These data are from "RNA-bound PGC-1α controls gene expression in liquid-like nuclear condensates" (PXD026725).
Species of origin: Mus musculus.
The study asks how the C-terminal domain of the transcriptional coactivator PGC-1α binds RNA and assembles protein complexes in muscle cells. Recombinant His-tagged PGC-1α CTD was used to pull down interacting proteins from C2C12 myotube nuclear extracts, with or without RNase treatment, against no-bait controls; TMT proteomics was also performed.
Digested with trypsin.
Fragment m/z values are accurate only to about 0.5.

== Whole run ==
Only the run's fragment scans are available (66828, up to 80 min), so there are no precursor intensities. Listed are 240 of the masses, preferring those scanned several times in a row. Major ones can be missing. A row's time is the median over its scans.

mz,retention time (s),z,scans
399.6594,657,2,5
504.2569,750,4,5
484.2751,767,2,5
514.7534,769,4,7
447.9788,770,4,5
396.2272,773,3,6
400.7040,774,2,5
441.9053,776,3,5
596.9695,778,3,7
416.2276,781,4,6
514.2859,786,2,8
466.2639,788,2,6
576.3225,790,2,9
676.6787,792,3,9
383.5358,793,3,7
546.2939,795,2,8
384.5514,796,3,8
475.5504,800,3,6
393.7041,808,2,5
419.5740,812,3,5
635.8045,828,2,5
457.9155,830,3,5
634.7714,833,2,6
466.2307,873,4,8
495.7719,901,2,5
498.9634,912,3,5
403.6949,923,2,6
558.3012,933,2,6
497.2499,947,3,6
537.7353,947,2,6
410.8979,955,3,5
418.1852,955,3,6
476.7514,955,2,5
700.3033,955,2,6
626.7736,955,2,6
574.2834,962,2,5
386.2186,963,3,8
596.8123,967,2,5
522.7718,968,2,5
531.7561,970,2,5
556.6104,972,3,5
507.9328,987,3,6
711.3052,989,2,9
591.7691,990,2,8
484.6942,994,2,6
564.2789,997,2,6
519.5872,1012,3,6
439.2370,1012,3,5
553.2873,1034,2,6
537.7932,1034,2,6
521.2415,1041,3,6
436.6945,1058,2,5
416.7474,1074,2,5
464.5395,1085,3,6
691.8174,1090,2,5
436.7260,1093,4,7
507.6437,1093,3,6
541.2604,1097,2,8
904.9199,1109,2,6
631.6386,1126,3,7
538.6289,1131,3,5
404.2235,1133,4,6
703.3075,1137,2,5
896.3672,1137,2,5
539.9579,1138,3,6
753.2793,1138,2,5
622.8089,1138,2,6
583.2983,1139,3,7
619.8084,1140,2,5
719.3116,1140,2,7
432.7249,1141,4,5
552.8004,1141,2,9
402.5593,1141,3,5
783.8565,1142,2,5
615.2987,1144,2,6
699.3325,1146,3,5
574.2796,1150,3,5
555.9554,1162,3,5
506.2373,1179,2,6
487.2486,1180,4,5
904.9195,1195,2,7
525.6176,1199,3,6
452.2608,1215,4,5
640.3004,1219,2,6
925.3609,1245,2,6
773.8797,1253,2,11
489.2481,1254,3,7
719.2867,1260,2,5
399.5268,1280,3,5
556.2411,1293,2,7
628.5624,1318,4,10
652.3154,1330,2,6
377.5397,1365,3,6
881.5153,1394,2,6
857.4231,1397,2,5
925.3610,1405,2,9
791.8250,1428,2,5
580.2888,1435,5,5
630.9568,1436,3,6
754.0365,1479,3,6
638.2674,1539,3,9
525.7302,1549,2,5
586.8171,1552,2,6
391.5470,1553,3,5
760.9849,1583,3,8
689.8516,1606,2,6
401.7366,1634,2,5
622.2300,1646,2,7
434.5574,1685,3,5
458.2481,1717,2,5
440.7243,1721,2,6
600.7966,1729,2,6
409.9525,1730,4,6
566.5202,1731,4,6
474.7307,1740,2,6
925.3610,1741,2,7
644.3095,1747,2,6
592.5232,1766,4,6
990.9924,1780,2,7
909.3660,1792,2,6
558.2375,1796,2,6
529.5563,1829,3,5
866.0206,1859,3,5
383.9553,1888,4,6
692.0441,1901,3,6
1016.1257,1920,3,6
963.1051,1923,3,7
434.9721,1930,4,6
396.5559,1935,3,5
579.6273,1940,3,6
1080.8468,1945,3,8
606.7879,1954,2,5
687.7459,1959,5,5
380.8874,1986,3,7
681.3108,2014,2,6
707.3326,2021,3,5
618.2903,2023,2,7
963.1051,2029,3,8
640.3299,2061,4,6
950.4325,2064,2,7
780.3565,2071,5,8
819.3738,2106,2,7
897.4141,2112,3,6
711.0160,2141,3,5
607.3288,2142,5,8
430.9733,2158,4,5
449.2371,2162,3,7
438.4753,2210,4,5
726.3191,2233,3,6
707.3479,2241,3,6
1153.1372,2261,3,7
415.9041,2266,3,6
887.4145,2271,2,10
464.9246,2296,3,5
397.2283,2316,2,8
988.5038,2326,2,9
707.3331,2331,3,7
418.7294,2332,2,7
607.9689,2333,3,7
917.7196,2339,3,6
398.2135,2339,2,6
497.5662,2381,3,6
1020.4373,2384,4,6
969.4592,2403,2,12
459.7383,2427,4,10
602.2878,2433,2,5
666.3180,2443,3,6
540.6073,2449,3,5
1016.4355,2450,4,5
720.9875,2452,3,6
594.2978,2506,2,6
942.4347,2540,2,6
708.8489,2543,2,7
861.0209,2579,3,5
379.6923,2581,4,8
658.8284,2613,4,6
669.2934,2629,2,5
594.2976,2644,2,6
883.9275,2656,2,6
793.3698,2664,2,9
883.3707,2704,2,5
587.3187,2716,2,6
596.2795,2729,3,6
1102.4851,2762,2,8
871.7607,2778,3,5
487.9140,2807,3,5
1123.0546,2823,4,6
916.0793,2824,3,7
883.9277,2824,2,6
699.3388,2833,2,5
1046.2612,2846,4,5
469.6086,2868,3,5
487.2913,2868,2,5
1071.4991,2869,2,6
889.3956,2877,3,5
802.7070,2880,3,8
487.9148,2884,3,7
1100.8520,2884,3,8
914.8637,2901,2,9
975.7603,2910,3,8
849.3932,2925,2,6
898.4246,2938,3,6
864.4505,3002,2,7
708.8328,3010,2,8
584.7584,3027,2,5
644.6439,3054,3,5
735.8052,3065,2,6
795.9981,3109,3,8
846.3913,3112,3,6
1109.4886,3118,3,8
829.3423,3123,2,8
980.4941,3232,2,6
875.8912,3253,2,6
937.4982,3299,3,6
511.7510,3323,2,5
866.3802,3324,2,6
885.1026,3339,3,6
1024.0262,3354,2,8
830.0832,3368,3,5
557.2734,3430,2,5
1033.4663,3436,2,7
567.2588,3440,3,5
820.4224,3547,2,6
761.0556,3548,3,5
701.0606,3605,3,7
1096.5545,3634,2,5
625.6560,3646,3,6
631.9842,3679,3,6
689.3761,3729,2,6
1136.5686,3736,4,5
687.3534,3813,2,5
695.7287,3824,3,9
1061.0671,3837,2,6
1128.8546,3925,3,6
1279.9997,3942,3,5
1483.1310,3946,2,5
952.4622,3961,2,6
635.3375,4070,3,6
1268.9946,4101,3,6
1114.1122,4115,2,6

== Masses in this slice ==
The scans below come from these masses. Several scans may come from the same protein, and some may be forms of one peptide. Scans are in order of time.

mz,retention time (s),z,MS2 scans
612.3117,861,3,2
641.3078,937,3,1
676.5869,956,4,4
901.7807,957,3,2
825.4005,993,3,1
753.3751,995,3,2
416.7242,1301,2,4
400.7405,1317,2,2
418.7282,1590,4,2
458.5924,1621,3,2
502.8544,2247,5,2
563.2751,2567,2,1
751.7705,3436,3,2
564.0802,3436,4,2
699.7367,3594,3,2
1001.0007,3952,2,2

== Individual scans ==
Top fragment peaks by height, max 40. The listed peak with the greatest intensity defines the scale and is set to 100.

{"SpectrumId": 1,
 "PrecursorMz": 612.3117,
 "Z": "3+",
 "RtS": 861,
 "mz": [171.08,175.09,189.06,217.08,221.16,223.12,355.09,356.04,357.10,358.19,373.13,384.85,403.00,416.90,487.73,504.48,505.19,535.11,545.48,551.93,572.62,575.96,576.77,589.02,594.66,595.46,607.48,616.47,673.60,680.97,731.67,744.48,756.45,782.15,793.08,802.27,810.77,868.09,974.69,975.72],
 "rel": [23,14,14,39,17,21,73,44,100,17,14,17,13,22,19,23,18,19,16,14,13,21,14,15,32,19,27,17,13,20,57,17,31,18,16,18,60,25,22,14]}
Proposed sequence: SGSTVTAEIQGVIDAC[Carbamidomethyl]VK [highly likely]
From: AP-3 complex subunit mu-2 (Ap3m2, Q8R2R9)
Annotation: y11-H2O^2 = 607.48 | b10^2 = 487.73 | y15^2 = 802.27 | y11^2 = 616.47 | y10^2 = 551.93 | y7^2 = 403.00

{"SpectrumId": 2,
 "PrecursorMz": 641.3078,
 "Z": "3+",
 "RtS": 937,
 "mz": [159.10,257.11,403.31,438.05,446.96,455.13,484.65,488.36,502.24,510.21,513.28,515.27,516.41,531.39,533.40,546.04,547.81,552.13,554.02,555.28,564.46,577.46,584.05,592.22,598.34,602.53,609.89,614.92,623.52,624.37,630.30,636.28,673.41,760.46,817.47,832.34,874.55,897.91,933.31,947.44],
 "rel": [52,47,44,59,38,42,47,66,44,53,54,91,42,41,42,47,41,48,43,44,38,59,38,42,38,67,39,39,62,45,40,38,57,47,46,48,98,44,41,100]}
Proposed sequence: KSAEVDSDDTGGSAAQKQK [almost certain]
From: Kinesin-1 heavy chain (Kif5b, Q61768)
Annotation: b9 = 947.44 | y9 = 874.55 | b5 = 515.27 | y5 = 602.53 | y10^2 = 488.36 | y9^2 = 438.05 | y6 = 673.41 | b8 = 832.34 | y11^2 or y16^3 = 546.04 | y7 = 760.46 | y8 = 817.47 | y3 = 403.31 | y18^2 = 897.91 | b5 isotope = 516.41 | y4 = 531.39 | b6 = 630.30

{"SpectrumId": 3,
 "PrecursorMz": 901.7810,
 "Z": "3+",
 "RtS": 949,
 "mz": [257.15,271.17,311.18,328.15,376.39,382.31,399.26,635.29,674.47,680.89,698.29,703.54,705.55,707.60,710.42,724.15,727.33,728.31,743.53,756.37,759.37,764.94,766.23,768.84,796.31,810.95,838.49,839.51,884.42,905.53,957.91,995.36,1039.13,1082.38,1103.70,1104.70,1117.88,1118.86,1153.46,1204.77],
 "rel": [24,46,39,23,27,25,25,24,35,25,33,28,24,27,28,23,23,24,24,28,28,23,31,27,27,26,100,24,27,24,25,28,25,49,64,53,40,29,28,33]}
Proposed sequence: AAQQAASSSGQGQQAQTPTGKQTDKTK [highly likely]
From: Casein kinase I isoform alpha (Csnk1a1, Q8BK63)
Annotation: y10 = 1103.70 | y10 isotope = 1104.70 | y21^2 = 1082.38 | b3 = 271.17 | y22^2 = 1117.88 | y11 = 1204.77 | y14^2 = 766.23 | y23^2 = 1153.46 | y6-NH3 = 703.54 | y19^2 = 995.36 | y3 = 376.39 | b4-NH3 = 382.31 | b4 = 399.26 | y8 = 905.53

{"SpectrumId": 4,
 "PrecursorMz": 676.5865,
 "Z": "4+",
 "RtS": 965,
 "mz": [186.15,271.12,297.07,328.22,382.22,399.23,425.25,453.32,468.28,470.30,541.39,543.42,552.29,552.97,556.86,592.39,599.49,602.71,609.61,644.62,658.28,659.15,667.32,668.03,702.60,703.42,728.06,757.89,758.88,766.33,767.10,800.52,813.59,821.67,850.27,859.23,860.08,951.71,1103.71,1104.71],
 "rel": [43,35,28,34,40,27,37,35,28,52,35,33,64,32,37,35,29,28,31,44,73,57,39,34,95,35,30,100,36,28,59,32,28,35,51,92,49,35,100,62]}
The same neutral mass as scan 3, in a different charge state and at about the same time. Recurring here: that scan's b3, b4, y10 and y14^2.
Proposed sequence: AAQQAASSSGQGQQAQTPTGKQTDKTK [almost certain]
From: Casein kinase I isoform alpha (Csnk1a1, Q8BK63)
Annotation: y10 = 1103.71 | y13^2 = 702.60 | y16^2 = 859.23 | y10 isotope = 1104.71 | b5 = 470.30 | y8^2 or b5-NH3 = 453.32 | y5 = 592.39 | y18^2 = 951.71 | b6 = 541.39 | b3 = 271.12 | y11^2 = 602.71 | y5^2 = 297.07 | y14^2 = 766.33 | b25-H2O^3 = 813.59 | b4 = 399.23

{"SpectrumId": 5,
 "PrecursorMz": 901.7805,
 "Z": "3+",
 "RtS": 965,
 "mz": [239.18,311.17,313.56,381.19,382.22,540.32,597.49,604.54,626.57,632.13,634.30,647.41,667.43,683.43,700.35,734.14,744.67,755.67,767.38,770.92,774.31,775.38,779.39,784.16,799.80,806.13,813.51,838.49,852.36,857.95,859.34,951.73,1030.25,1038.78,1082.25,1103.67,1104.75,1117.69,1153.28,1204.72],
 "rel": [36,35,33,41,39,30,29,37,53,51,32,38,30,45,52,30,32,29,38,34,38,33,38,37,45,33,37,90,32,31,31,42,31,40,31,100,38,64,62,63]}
Same precursor as scan 3 and at about the same time. Shared peaks include that scan's y10, y11, y21^2, y22^2 and y23^2.
Proposed sequence: AAQQAASSSGQGQQAQTPTGKQTDKTK [highly likely]
From: Casein kinase I isoform alpha (Csnk1a1, Q8BK63)
Annotation: y10 = 1103.67 | y22^2 = 1117.69 | y11 = 1204.72 | y23^2 = 1153.28 | y18^2 = 951.73 | y20^2 = 1038.78 | y10 isotope = 1104.75 | b10 or y16^2 = 859.34 | y21^2 = 1082.25

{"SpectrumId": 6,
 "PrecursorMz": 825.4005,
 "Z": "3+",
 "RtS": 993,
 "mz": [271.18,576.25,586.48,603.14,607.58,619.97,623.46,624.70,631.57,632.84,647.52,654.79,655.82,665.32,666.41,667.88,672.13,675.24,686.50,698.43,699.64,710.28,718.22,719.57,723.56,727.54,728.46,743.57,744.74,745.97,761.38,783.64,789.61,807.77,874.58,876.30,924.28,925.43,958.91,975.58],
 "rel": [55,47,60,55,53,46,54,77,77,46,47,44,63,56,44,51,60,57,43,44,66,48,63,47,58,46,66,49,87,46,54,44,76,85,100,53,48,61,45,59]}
Against scan 4, this peptide measures about 229.14 Da lighter. Recurring here: that scan's b3. Moved by the same mass, divided by the ion's charge: that scan's y10 to 874.58 (y8 here), y16^2 to 744.74 (y14^2 here).
Proposed sequence: AAQQAASSSGQGQQAQTPTGKQTDK [about even]
From: Casein kinase I isoform alpha (Csnk1a1, Q8BK63), if the peptide is right
Annotation: y8 = 874.58 | y14^2 = 744.74 | y9 = 975.58 | b3 = 271.18 | y18^2 = 924.28 | b15^2 = 686.50

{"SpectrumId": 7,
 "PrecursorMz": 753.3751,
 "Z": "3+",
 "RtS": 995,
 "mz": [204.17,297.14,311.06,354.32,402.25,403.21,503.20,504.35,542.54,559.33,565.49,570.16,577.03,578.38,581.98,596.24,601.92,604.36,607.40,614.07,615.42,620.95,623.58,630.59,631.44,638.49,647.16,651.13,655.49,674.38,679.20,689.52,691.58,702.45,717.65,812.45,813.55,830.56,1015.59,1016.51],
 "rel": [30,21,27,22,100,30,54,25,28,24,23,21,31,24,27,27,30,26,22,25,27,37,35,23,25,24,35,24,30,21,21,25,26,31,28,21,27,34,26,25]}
Proposed sequence: QKAAQQAASSSGQGQQAQTPTGK [highly likely]
From: Casein kinase I isoform alpha (Csnk1a1, Q8BK63)
Annotation: y4 = 402.25 | y5 = 503.20 | y8 = 830.56 | y7 = 702.45 | y2 = 204.17 | y4 isotope = 403.21 | b6 = 655.49 | y8-NH3 = 813.55 | y10 = 1015.59 | y5 isotope = 504.35 | y6 = 631.44 | b14^2 = 651.13 | b6-NH3 = 638.49 | y8-H2O = 812.45

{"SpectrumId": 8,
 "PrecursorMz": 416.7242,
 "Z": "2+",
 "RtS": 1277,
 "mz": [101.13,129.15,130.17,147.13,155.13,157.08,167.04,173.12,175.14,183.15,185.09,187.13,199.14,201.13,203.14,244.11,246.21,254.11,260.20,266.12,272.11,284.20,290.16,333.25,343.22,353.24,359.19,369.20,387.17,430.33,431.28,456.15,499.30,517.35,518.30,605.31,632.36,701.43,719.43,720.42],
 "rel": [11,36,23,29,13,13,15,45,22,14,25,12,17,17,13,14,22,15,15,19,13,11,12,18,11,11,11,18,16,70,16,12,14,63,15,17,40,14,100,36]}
Proposed sequence: LSDSPSVK [almost certain]
From: Polymerase delta-interacting protein 3 (Poldip3, Q8BG81)
Annotation: y7 = 719.43 | y4 = 430.33 | y5 = 517.35 | a2 = 173.12 | y6 = 632.36 | y7 isotope = 720.42 | y1-H2O = 129.15 | y1 = 147.13 | y2 = 246.21 | y3 = 333.25 | b2 = 201.13 | y4 isotope = 431.28 | y5 isotope = 518.30 | y7-H2O = 701.43 | b2-H2O = 183.15 | y5-H2O = 499.30

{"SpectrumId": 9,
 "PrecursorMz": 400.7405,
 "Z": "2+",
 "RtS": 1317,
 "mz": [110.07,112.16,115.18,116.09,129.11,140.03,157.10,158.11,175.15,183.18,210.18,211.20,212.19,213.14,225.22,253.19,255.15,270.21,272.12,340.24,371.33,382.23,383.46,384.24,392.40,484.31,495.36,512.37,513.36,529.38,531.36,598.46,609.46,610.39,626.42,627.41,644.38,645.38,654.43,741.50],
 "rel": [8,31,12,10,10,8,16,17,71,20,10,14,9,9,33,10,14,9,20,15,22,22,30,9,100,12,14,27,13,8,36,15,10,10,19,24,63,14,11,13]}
Proposed sequence: RLTSAPR [almost certain]
From: Mucin-like protein 3 (Mucl3, Q3TNW5)
Annotation: y1 = 175.15 | y6 = 644.38 | y5 = 531.36 | b5-NH3 = 512.37 | y6-NH3 = 627.41 | b3 = 371.33 | y2 = 272.12 | b6 = 626.42 | y1-NH3 = 158.11 | y1-H2O = 157.10 | y6 isotope = 645.38 | y2-NH3 = 255.15 | b2-NH3 = 253.19 | a1 = 129.11 | b6-NH3 = 609.46 | b2 = 270.21 | b5 = 529.38

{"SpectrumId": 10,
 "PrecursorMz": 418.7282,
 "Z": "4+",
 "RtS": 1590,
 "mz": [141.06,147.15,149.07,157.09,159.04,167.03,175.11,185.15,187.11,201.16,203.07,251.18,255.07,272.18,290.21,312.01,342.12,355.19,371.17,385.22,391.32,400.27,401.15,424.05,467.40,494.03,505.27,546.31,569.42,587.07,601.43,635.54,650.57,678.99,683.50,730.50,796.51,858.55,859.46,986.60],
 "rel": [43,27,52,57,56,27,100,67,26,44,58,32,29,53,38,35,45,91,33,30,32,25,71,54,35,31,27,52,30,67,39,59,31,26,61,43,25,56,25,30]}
Proposed sequence: LSDSPSVKKESELPR [almost certain]
From: Polymerase delta-interacting protein 3 (Poldip3, Q8BG81)
Annotation: y1 = 175.11 | y10^2 = 587.07 | y11^2 = 635.54 | y7 = 858.55 | y2 = 272.18 | b2 = 201.16 | y6 = 730.50 | y5 = 601.43 | y8^2 = 494.03 | y8 = 986.60 | y3 or b4-H2O = 385.22 | y12^2 = 678.99 | y7 isotope = 859.46 | b8-H2O = 796.51

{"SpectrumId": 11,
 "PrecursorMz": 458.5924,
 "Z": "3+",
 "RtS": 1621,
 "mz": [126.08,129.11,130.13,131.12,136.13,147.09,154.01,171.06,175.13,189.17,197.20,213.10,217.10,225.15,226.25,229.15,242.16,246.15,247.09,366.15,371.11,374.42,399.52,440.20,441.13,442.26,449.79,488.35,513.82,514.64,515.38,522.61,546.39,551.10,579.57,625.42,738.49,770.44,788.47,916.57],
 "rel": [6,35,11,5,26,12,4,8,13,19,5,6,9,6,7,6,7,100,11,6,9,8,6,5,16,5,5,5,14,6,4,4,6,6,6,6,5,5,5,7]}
Proposed sequence: ESKIQQLAETVK [highly likely] or SEIQELKGDVKK [less likely]
Another sequence also explains some of the peaks.
From: TNF receptor-associated factor 5 (Traf5, P70191)
Annotation, assuming the first: y2 = 246.15 | y1-H2O = 129.11 | a2 = 189.17 | y1 = 147.09 | b2 = 217.10 | y8 = 916.57 | y10^2 = 579.57 | y2-NH3 = 229.15 | y7 = 788.47 | b4-H2O = 440.20 | y7-H2O = 770.44 | y9^2 = 515.38

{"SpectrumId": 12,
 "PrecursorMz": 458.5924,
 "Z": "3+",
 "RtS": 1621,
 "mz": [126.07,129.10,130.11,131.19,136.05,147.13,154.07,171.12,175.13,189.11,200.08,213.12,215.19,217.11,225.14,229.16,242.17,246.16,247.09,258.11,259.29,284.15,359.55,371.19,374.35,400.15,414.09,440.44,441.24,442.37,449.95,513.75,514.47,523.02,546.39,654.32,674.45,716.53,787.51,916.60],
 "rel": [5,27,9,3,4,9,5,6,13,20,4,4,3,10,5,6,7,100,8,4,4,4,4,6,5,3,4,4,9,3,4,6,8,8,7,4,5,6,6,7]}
Proposed sequence: SEIQELKGDVKK [highly likely] or ESKIQQLAETVK [less likely]
Another sequence also explains some of the peaks.
Annotation, assuming the first: y1-H2O = 129.10 | a2 = 189.11 | b2 = 217.11 | y1 = 147.13 | b4-NH3 = 441.24 | y9^2 = 523.02 | y5 = 546.39 | y8 = 916.60 | y7 = 787.51 | y6 = 674.45 | y3 = 374.35 | b4-NH3 isotope = 442.37

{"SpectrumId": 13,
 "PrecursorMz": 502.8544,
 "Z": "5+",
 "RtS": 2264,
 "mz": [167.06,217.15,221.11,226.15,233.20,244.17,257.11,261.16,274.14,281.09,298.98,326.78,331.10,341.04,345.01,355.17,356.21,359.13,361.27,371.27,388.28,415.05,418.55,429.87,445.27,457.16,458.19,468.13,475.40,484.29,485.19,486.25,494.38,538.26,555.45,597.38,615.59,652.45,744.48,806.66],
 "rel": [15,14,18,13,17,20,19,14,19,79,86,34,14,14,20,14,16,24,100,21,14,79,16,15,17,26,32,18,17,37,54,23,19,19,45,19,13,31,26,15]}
Proposed sequence: unknown

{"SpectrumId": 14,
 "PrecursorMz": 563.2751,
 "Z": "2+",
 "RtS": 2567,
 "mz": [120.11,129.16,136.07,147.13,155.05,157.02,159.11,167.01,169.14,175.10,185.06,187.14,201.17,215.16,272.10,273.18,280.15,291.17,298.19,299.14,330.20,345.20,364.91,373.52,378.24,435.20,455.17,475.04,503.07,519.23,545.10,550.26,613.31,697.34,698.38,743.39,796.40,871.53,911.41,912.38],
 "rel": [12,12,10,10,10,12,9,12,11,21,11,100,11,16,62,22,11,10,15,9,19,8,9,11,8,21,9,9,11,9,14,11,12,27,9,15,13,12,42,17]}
Proposed sequence: TIDVFDGSSGK [almost certain]
From: DNA damage-binding protein 2 (Ddb2, Q99J79)
Annotation: a2 = 187.14 | y9 = 911.41 | y7 = 697.34 | y5 = 435.20 | b3 = 330.20 | y9 isotope = 912.38 | b2 = 215.16 | y8 = 796.40 | y1-H2O = 129.16 | immonium F = 120.11 | y6 = 550.26 | y1 = 147.13 | y3 = 291.17 | y7 isotope = 698.38 | y4 = 378.24

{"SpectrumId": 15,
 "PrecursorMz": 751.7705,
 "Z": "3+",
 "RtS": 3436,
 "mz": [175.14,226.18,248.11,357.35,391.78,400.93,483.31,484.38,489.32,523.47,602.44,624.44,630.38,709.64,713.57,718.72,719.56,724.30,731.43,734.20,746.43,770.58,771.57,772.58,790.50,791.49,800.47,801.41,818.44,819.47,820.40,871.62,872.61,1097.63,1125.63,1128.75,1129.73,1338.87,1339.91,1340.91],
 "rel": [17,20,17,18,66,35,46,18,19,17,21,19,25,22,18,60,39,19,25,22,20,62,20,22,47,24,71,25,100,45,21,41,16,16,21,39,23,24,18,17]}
Proposed sequence: RSPAAFTSPPIGTVTPALKLTK [almost certain]
From: Polymerase delta-interacting protein 3 (Poldip3, Q8BG81)
Annotation: b8 = 818.44 | b8-H2O = 800.47 | y7 = 770.58 | y14^2 = 718.72 | a8 or b16^2 = 790.50 | b5 = 483.31 | b8 isotope = 819.47 | y8 = 871.62 | y11 = 1128.75 | b6 = 630.38 | b7 = 731.43 | y13 = 1338.87 | y11 isotope = 1129.73 | y14-H2O^2 = 709.64 | y5 = 602.44 | b11 = 1125.63 | y7 isotope = 771.57 | b2-H2O = 226.18 | y4 = 489.32 | y13 isotope = 1339.91 | b5 isotope = 484.38 | y2 = 248.11 | y8 isotope = 872.61

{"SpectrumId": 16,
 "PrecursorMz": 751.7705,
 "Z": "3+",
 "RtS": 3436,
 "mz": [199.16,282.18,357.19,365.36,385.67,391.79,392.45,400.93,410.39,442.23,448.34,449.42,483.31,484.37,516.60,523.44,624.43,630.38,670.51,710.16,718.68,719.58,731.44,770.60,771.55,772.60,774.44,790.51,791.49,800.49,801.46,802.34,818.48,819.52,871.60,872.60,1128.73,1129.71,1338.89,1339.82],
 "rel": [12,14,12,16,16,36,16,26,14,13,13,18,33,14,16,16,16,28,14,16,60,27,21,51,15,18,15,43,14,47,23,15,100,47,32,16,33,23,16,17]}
The same precursor as scan 15 and at about the same time. The peaks in common include that scan's b6, b7, b8, y7, y8, y11, y13 and y14^2.
Proposed sequence: RSPAAFTSPPIGTVTPALKLTK [highly likely]
From: Polymerase delta-interacting protein 3 (Poldip3, Q8BG81)
Annotation: b8 = 818.48 | y14^2 = 718.68 | y7 = 770.60 | b8 isotope = 819.52 | b8-H2O = 800.49 | a8 or b16^2 = 790.51 | y11 = 1128.73 | b5 = 483.31 | y8 = 871.60 | b6 = 630.38 | y11 isotope = 1129.71 | b7 = 731.44 | y13 = 1338.89 | y8 isotope = 872.60 | y7 isotope = 771.55 | b5 isotope = 484.37

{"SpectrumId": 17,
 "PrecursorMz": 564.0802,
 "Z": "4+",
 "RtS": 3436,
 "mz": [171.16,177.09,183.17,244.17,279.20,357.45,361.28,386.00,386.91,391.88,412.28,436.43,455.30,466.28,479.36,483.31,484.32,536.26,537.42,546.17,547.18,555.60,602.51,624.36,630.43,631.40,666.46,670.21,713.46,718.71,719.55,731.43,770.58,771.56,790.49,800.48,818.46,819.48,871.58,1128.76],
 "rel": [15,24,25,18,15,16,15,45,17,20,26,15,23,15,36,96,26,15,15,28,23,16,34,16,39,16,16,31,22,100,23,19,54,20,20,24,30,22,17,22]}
Same neutral mass as scan 15, in a different charge state and at about the same time. Shared peaks include scan 15's b6, b7, b8, y5, y7, y8, y11 and y14^2.
Proposed sequence: RSPAAFTSPPIGTVTPALKLTK [almost certain]
From: Polymerase delta-interacting protein 3 (Poldip3, Q8BG81)
Annotation: y14^2 = 718.71 | b5 = 483.31 | y7 = 770.58 | y7^2 = 386.00 | b6 = 630.43 | y14^3 = 479.36 | y5 = 602.51 | y13^2 = 670.21 | b8 = 818.46 | b4 = 412.28 | b5 isotope = 484.32 | b8-H2O = 800.48 | a5 = 455.30 | y11 = 1128.76 | b7-H2O = 713.46 | a8 = 790.49 | y7 isotope = 771.56 | b7 = 731.43 | b2 = 244.17 | y8 = 871.58 | b6 isotope = 631.40 | y8^2 = 436.43 | b5-NH3 = 466.28 | y3 = 361.28 | b3^2 = 171.16

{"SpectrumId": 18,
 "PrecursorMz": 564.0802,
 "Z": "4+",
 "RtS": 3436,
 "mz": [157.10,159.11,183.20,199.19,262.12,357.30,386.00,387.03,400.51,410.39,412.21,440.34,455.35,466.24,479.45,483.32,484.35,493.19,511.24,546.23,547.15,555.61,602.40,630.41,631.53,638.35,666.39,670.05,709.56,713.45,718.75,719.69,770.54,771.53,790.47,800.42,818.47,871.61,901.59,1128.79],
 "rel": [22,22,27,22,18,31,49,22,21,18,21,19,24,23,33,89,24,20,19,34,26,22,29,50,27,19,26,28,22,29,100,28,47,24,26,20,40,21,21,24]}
Same precursor as scan 17 and at about the same time. Shared peaks include scan 17's b8, y7, y7^2, y8, y11, y13^2, y14^2 and y14^3.
Proposed sequence: RSPAAFTSPPIGTVTPALKLTK [almost certain]
From: Polymerase delta-interacting protein 3 (Poldip3, Q8BG81)
Annotation: y14^2 = 718.75 | b5 = 483.32 | b6 = 630.41 | y7^2 = 386.00 | y7 = 770.54 | b8 = 818.47 | y14^3 = 479.45 | y5 or a6 = 602.40 | b7-H2O = 713.45 | y13^2 = 670.05 | b6 isotope = 631.53 | a8 = 790.47 | y11 = 1128.79 | b5 isotope = 484.35 | a5 = 455.35 | y7 isotope = 771.53 | b5-NH3 = 466.24 | y14-H2O^2 = 709.56 | y8 = 871.61 | b4 = 412.21 | b8-H2O = 800.42

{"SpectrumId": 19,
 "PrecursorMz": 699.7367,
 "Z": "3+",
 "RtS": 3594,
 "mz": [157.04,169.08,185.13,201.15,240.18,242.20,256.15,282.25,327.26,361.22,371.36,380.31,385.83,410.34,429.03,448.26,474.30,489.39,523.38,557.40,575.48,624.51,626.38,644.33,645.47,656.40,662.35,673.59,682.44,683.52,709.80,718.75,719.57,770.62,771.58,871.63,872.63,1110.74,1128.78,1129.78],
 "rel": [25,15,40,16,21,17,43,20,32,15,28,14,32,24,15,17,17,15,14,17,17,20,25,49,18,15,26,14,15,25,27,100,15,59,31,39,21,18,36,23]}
Against scan 15, this peptide measures about 156.10 Da lighter. Shared peaks include scan 15's y4, y7, y8, y11 and y14^2. Moved by the same mass: scan 15's b5 to 327.26 (b4 here), b6 to 474.30 (b5 here), b7 to 575.48 (b6 here), b8 to 662.35 (b7 here).
Proposed sequence: SPAAFTSPPIGTVTPALKLTK [almost certain]
From: Polymerase delta-interacting protein 3 (Poldip3, Q8BG81)
Annotation: y14^2 = 718.75 | y7 = 770.62 | b7-H2O = 644.33 | b3 = 256.15 | b2 = 185.13 | y8 = 871.63 | y11 = 1128.78 | b4 = 327.26 | y7^2 = 385.83 | y7 isotope = 771.58 | b7 = 662.35 | y11 isotope = 1129.78 | y8 isotope = 872.63 | b7-H2O isotope = 645.47 | y11-H2O = 1110.74 | b5 = 474.30 | b6-H2O = 557.40 | b6 = 575.48 | y3 = 361.22 | y4 = 489.39 | y6 = 673.59 | b8^2 = 380.31

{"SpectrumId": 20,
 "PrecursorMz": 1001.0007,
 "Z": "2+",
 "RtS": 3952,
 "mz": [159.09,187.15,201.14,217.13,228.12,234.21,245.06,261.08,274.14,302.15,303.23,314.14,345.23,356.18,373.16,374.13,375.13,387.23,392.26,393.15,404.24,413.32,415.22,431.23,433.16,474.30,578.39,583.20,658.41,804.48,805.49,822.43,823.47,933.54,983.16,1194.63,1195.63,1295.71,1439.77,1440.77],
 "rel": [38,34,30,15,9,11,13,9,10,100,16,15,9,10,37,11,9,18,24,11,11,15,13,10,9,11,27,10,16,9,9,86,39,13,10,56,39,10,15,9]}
Proposed sequence: SVDIFGSTPFQPFSVSASK [almost certain]
From: BMP-2-inducible protein kinase (Bmp2k, Q91Z96)
Annotation: b3 = 302.15 | y8 = 822.43 | y11 = 1194.63 | y8 isotope = 823.47 | y11 isotope = 1195.63 | a2 = 159.09 | b2 = 187.15 | y6 = 578.39 | y4 = 392.26 | a4 = 387.23 | y2-NH3 = 217.13 | y14 = 1439.77 | b4 = 415.22 | y9-NH3 = 933.54 | y5-NH3 = 474.30 | y2 = 234.21 | y12 = 1295.71 | a3 = 274.14 | y14 isotope = 1440.77 | y8-NH3 = 805.49 | y8-H2O = 804.48

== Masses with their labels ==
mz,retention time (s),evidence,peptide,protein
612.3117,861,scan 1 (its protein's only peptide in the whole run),SGSTVTAEIQGVIDAC[Carbamidomethyl]VK,Ap3m2 (rests on one peptide)
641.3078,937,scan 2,KSAEVDSDDTGGSAAQKQK,Kif5b
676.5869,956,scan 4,AAQQAASSSGQGQQAQTPTGKQTDKTK,Csnk1a1
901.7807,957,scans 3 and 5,AAQQAASSSGQGQQAQTPTGKQTDKTK,Csnk1a1
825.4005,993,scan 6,AAQQAASSSGQGQQAQTPTGKQTDK (uncertain),"Csnk1a1, if the peptide is right"
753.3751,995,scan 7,QKAAQQAASSSGQGQQAQTPTGK,Csnk1a1
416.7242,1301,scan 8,LSDSPSVK,Poldip3
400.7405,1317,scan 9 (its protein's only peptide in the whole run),RLTSAPR,Mucl3 (rests on one peptide)
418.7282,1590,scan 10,LSDSPSVKKESELPR,Poldip3
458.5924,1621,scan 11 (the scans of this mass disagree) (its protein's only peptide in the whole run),ESKIQQLAETVK,Traf5 (rests on one peptide)
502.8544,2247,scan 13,not assigned,-
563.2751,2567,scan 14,TIDVFDGSSGK,Ddb2
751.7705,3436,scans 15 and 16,RSPAAFTSPPIGTVTPALKLTK,Poldip3
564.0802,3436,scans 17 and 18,RSPAAFTSPPIGTVTPALKLTK,Poldip3
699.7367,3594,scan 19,SPAAFTSPPIGTVTPALKLTK,Poldip3
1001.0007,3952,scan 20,SVDIFGSTPFQPFSVSASK,Bmp2k

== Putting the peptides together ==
- Scans 3, 4, 5 and 7: 2 peptides of Casein kinase I isoform alpha (Csnk1a1, Q8BK63). These scans cover residues 303-331 of its 337 residues. Scan 6 may belong here too.
- Scans 8, 10, 15, 16, 17, 18 and 19: 4 peptides of Polymerase delta-interacting protein 3 (Poldip3, Q8BG81). These scans cover residues 126-147 and 365-379 of its 420 residues.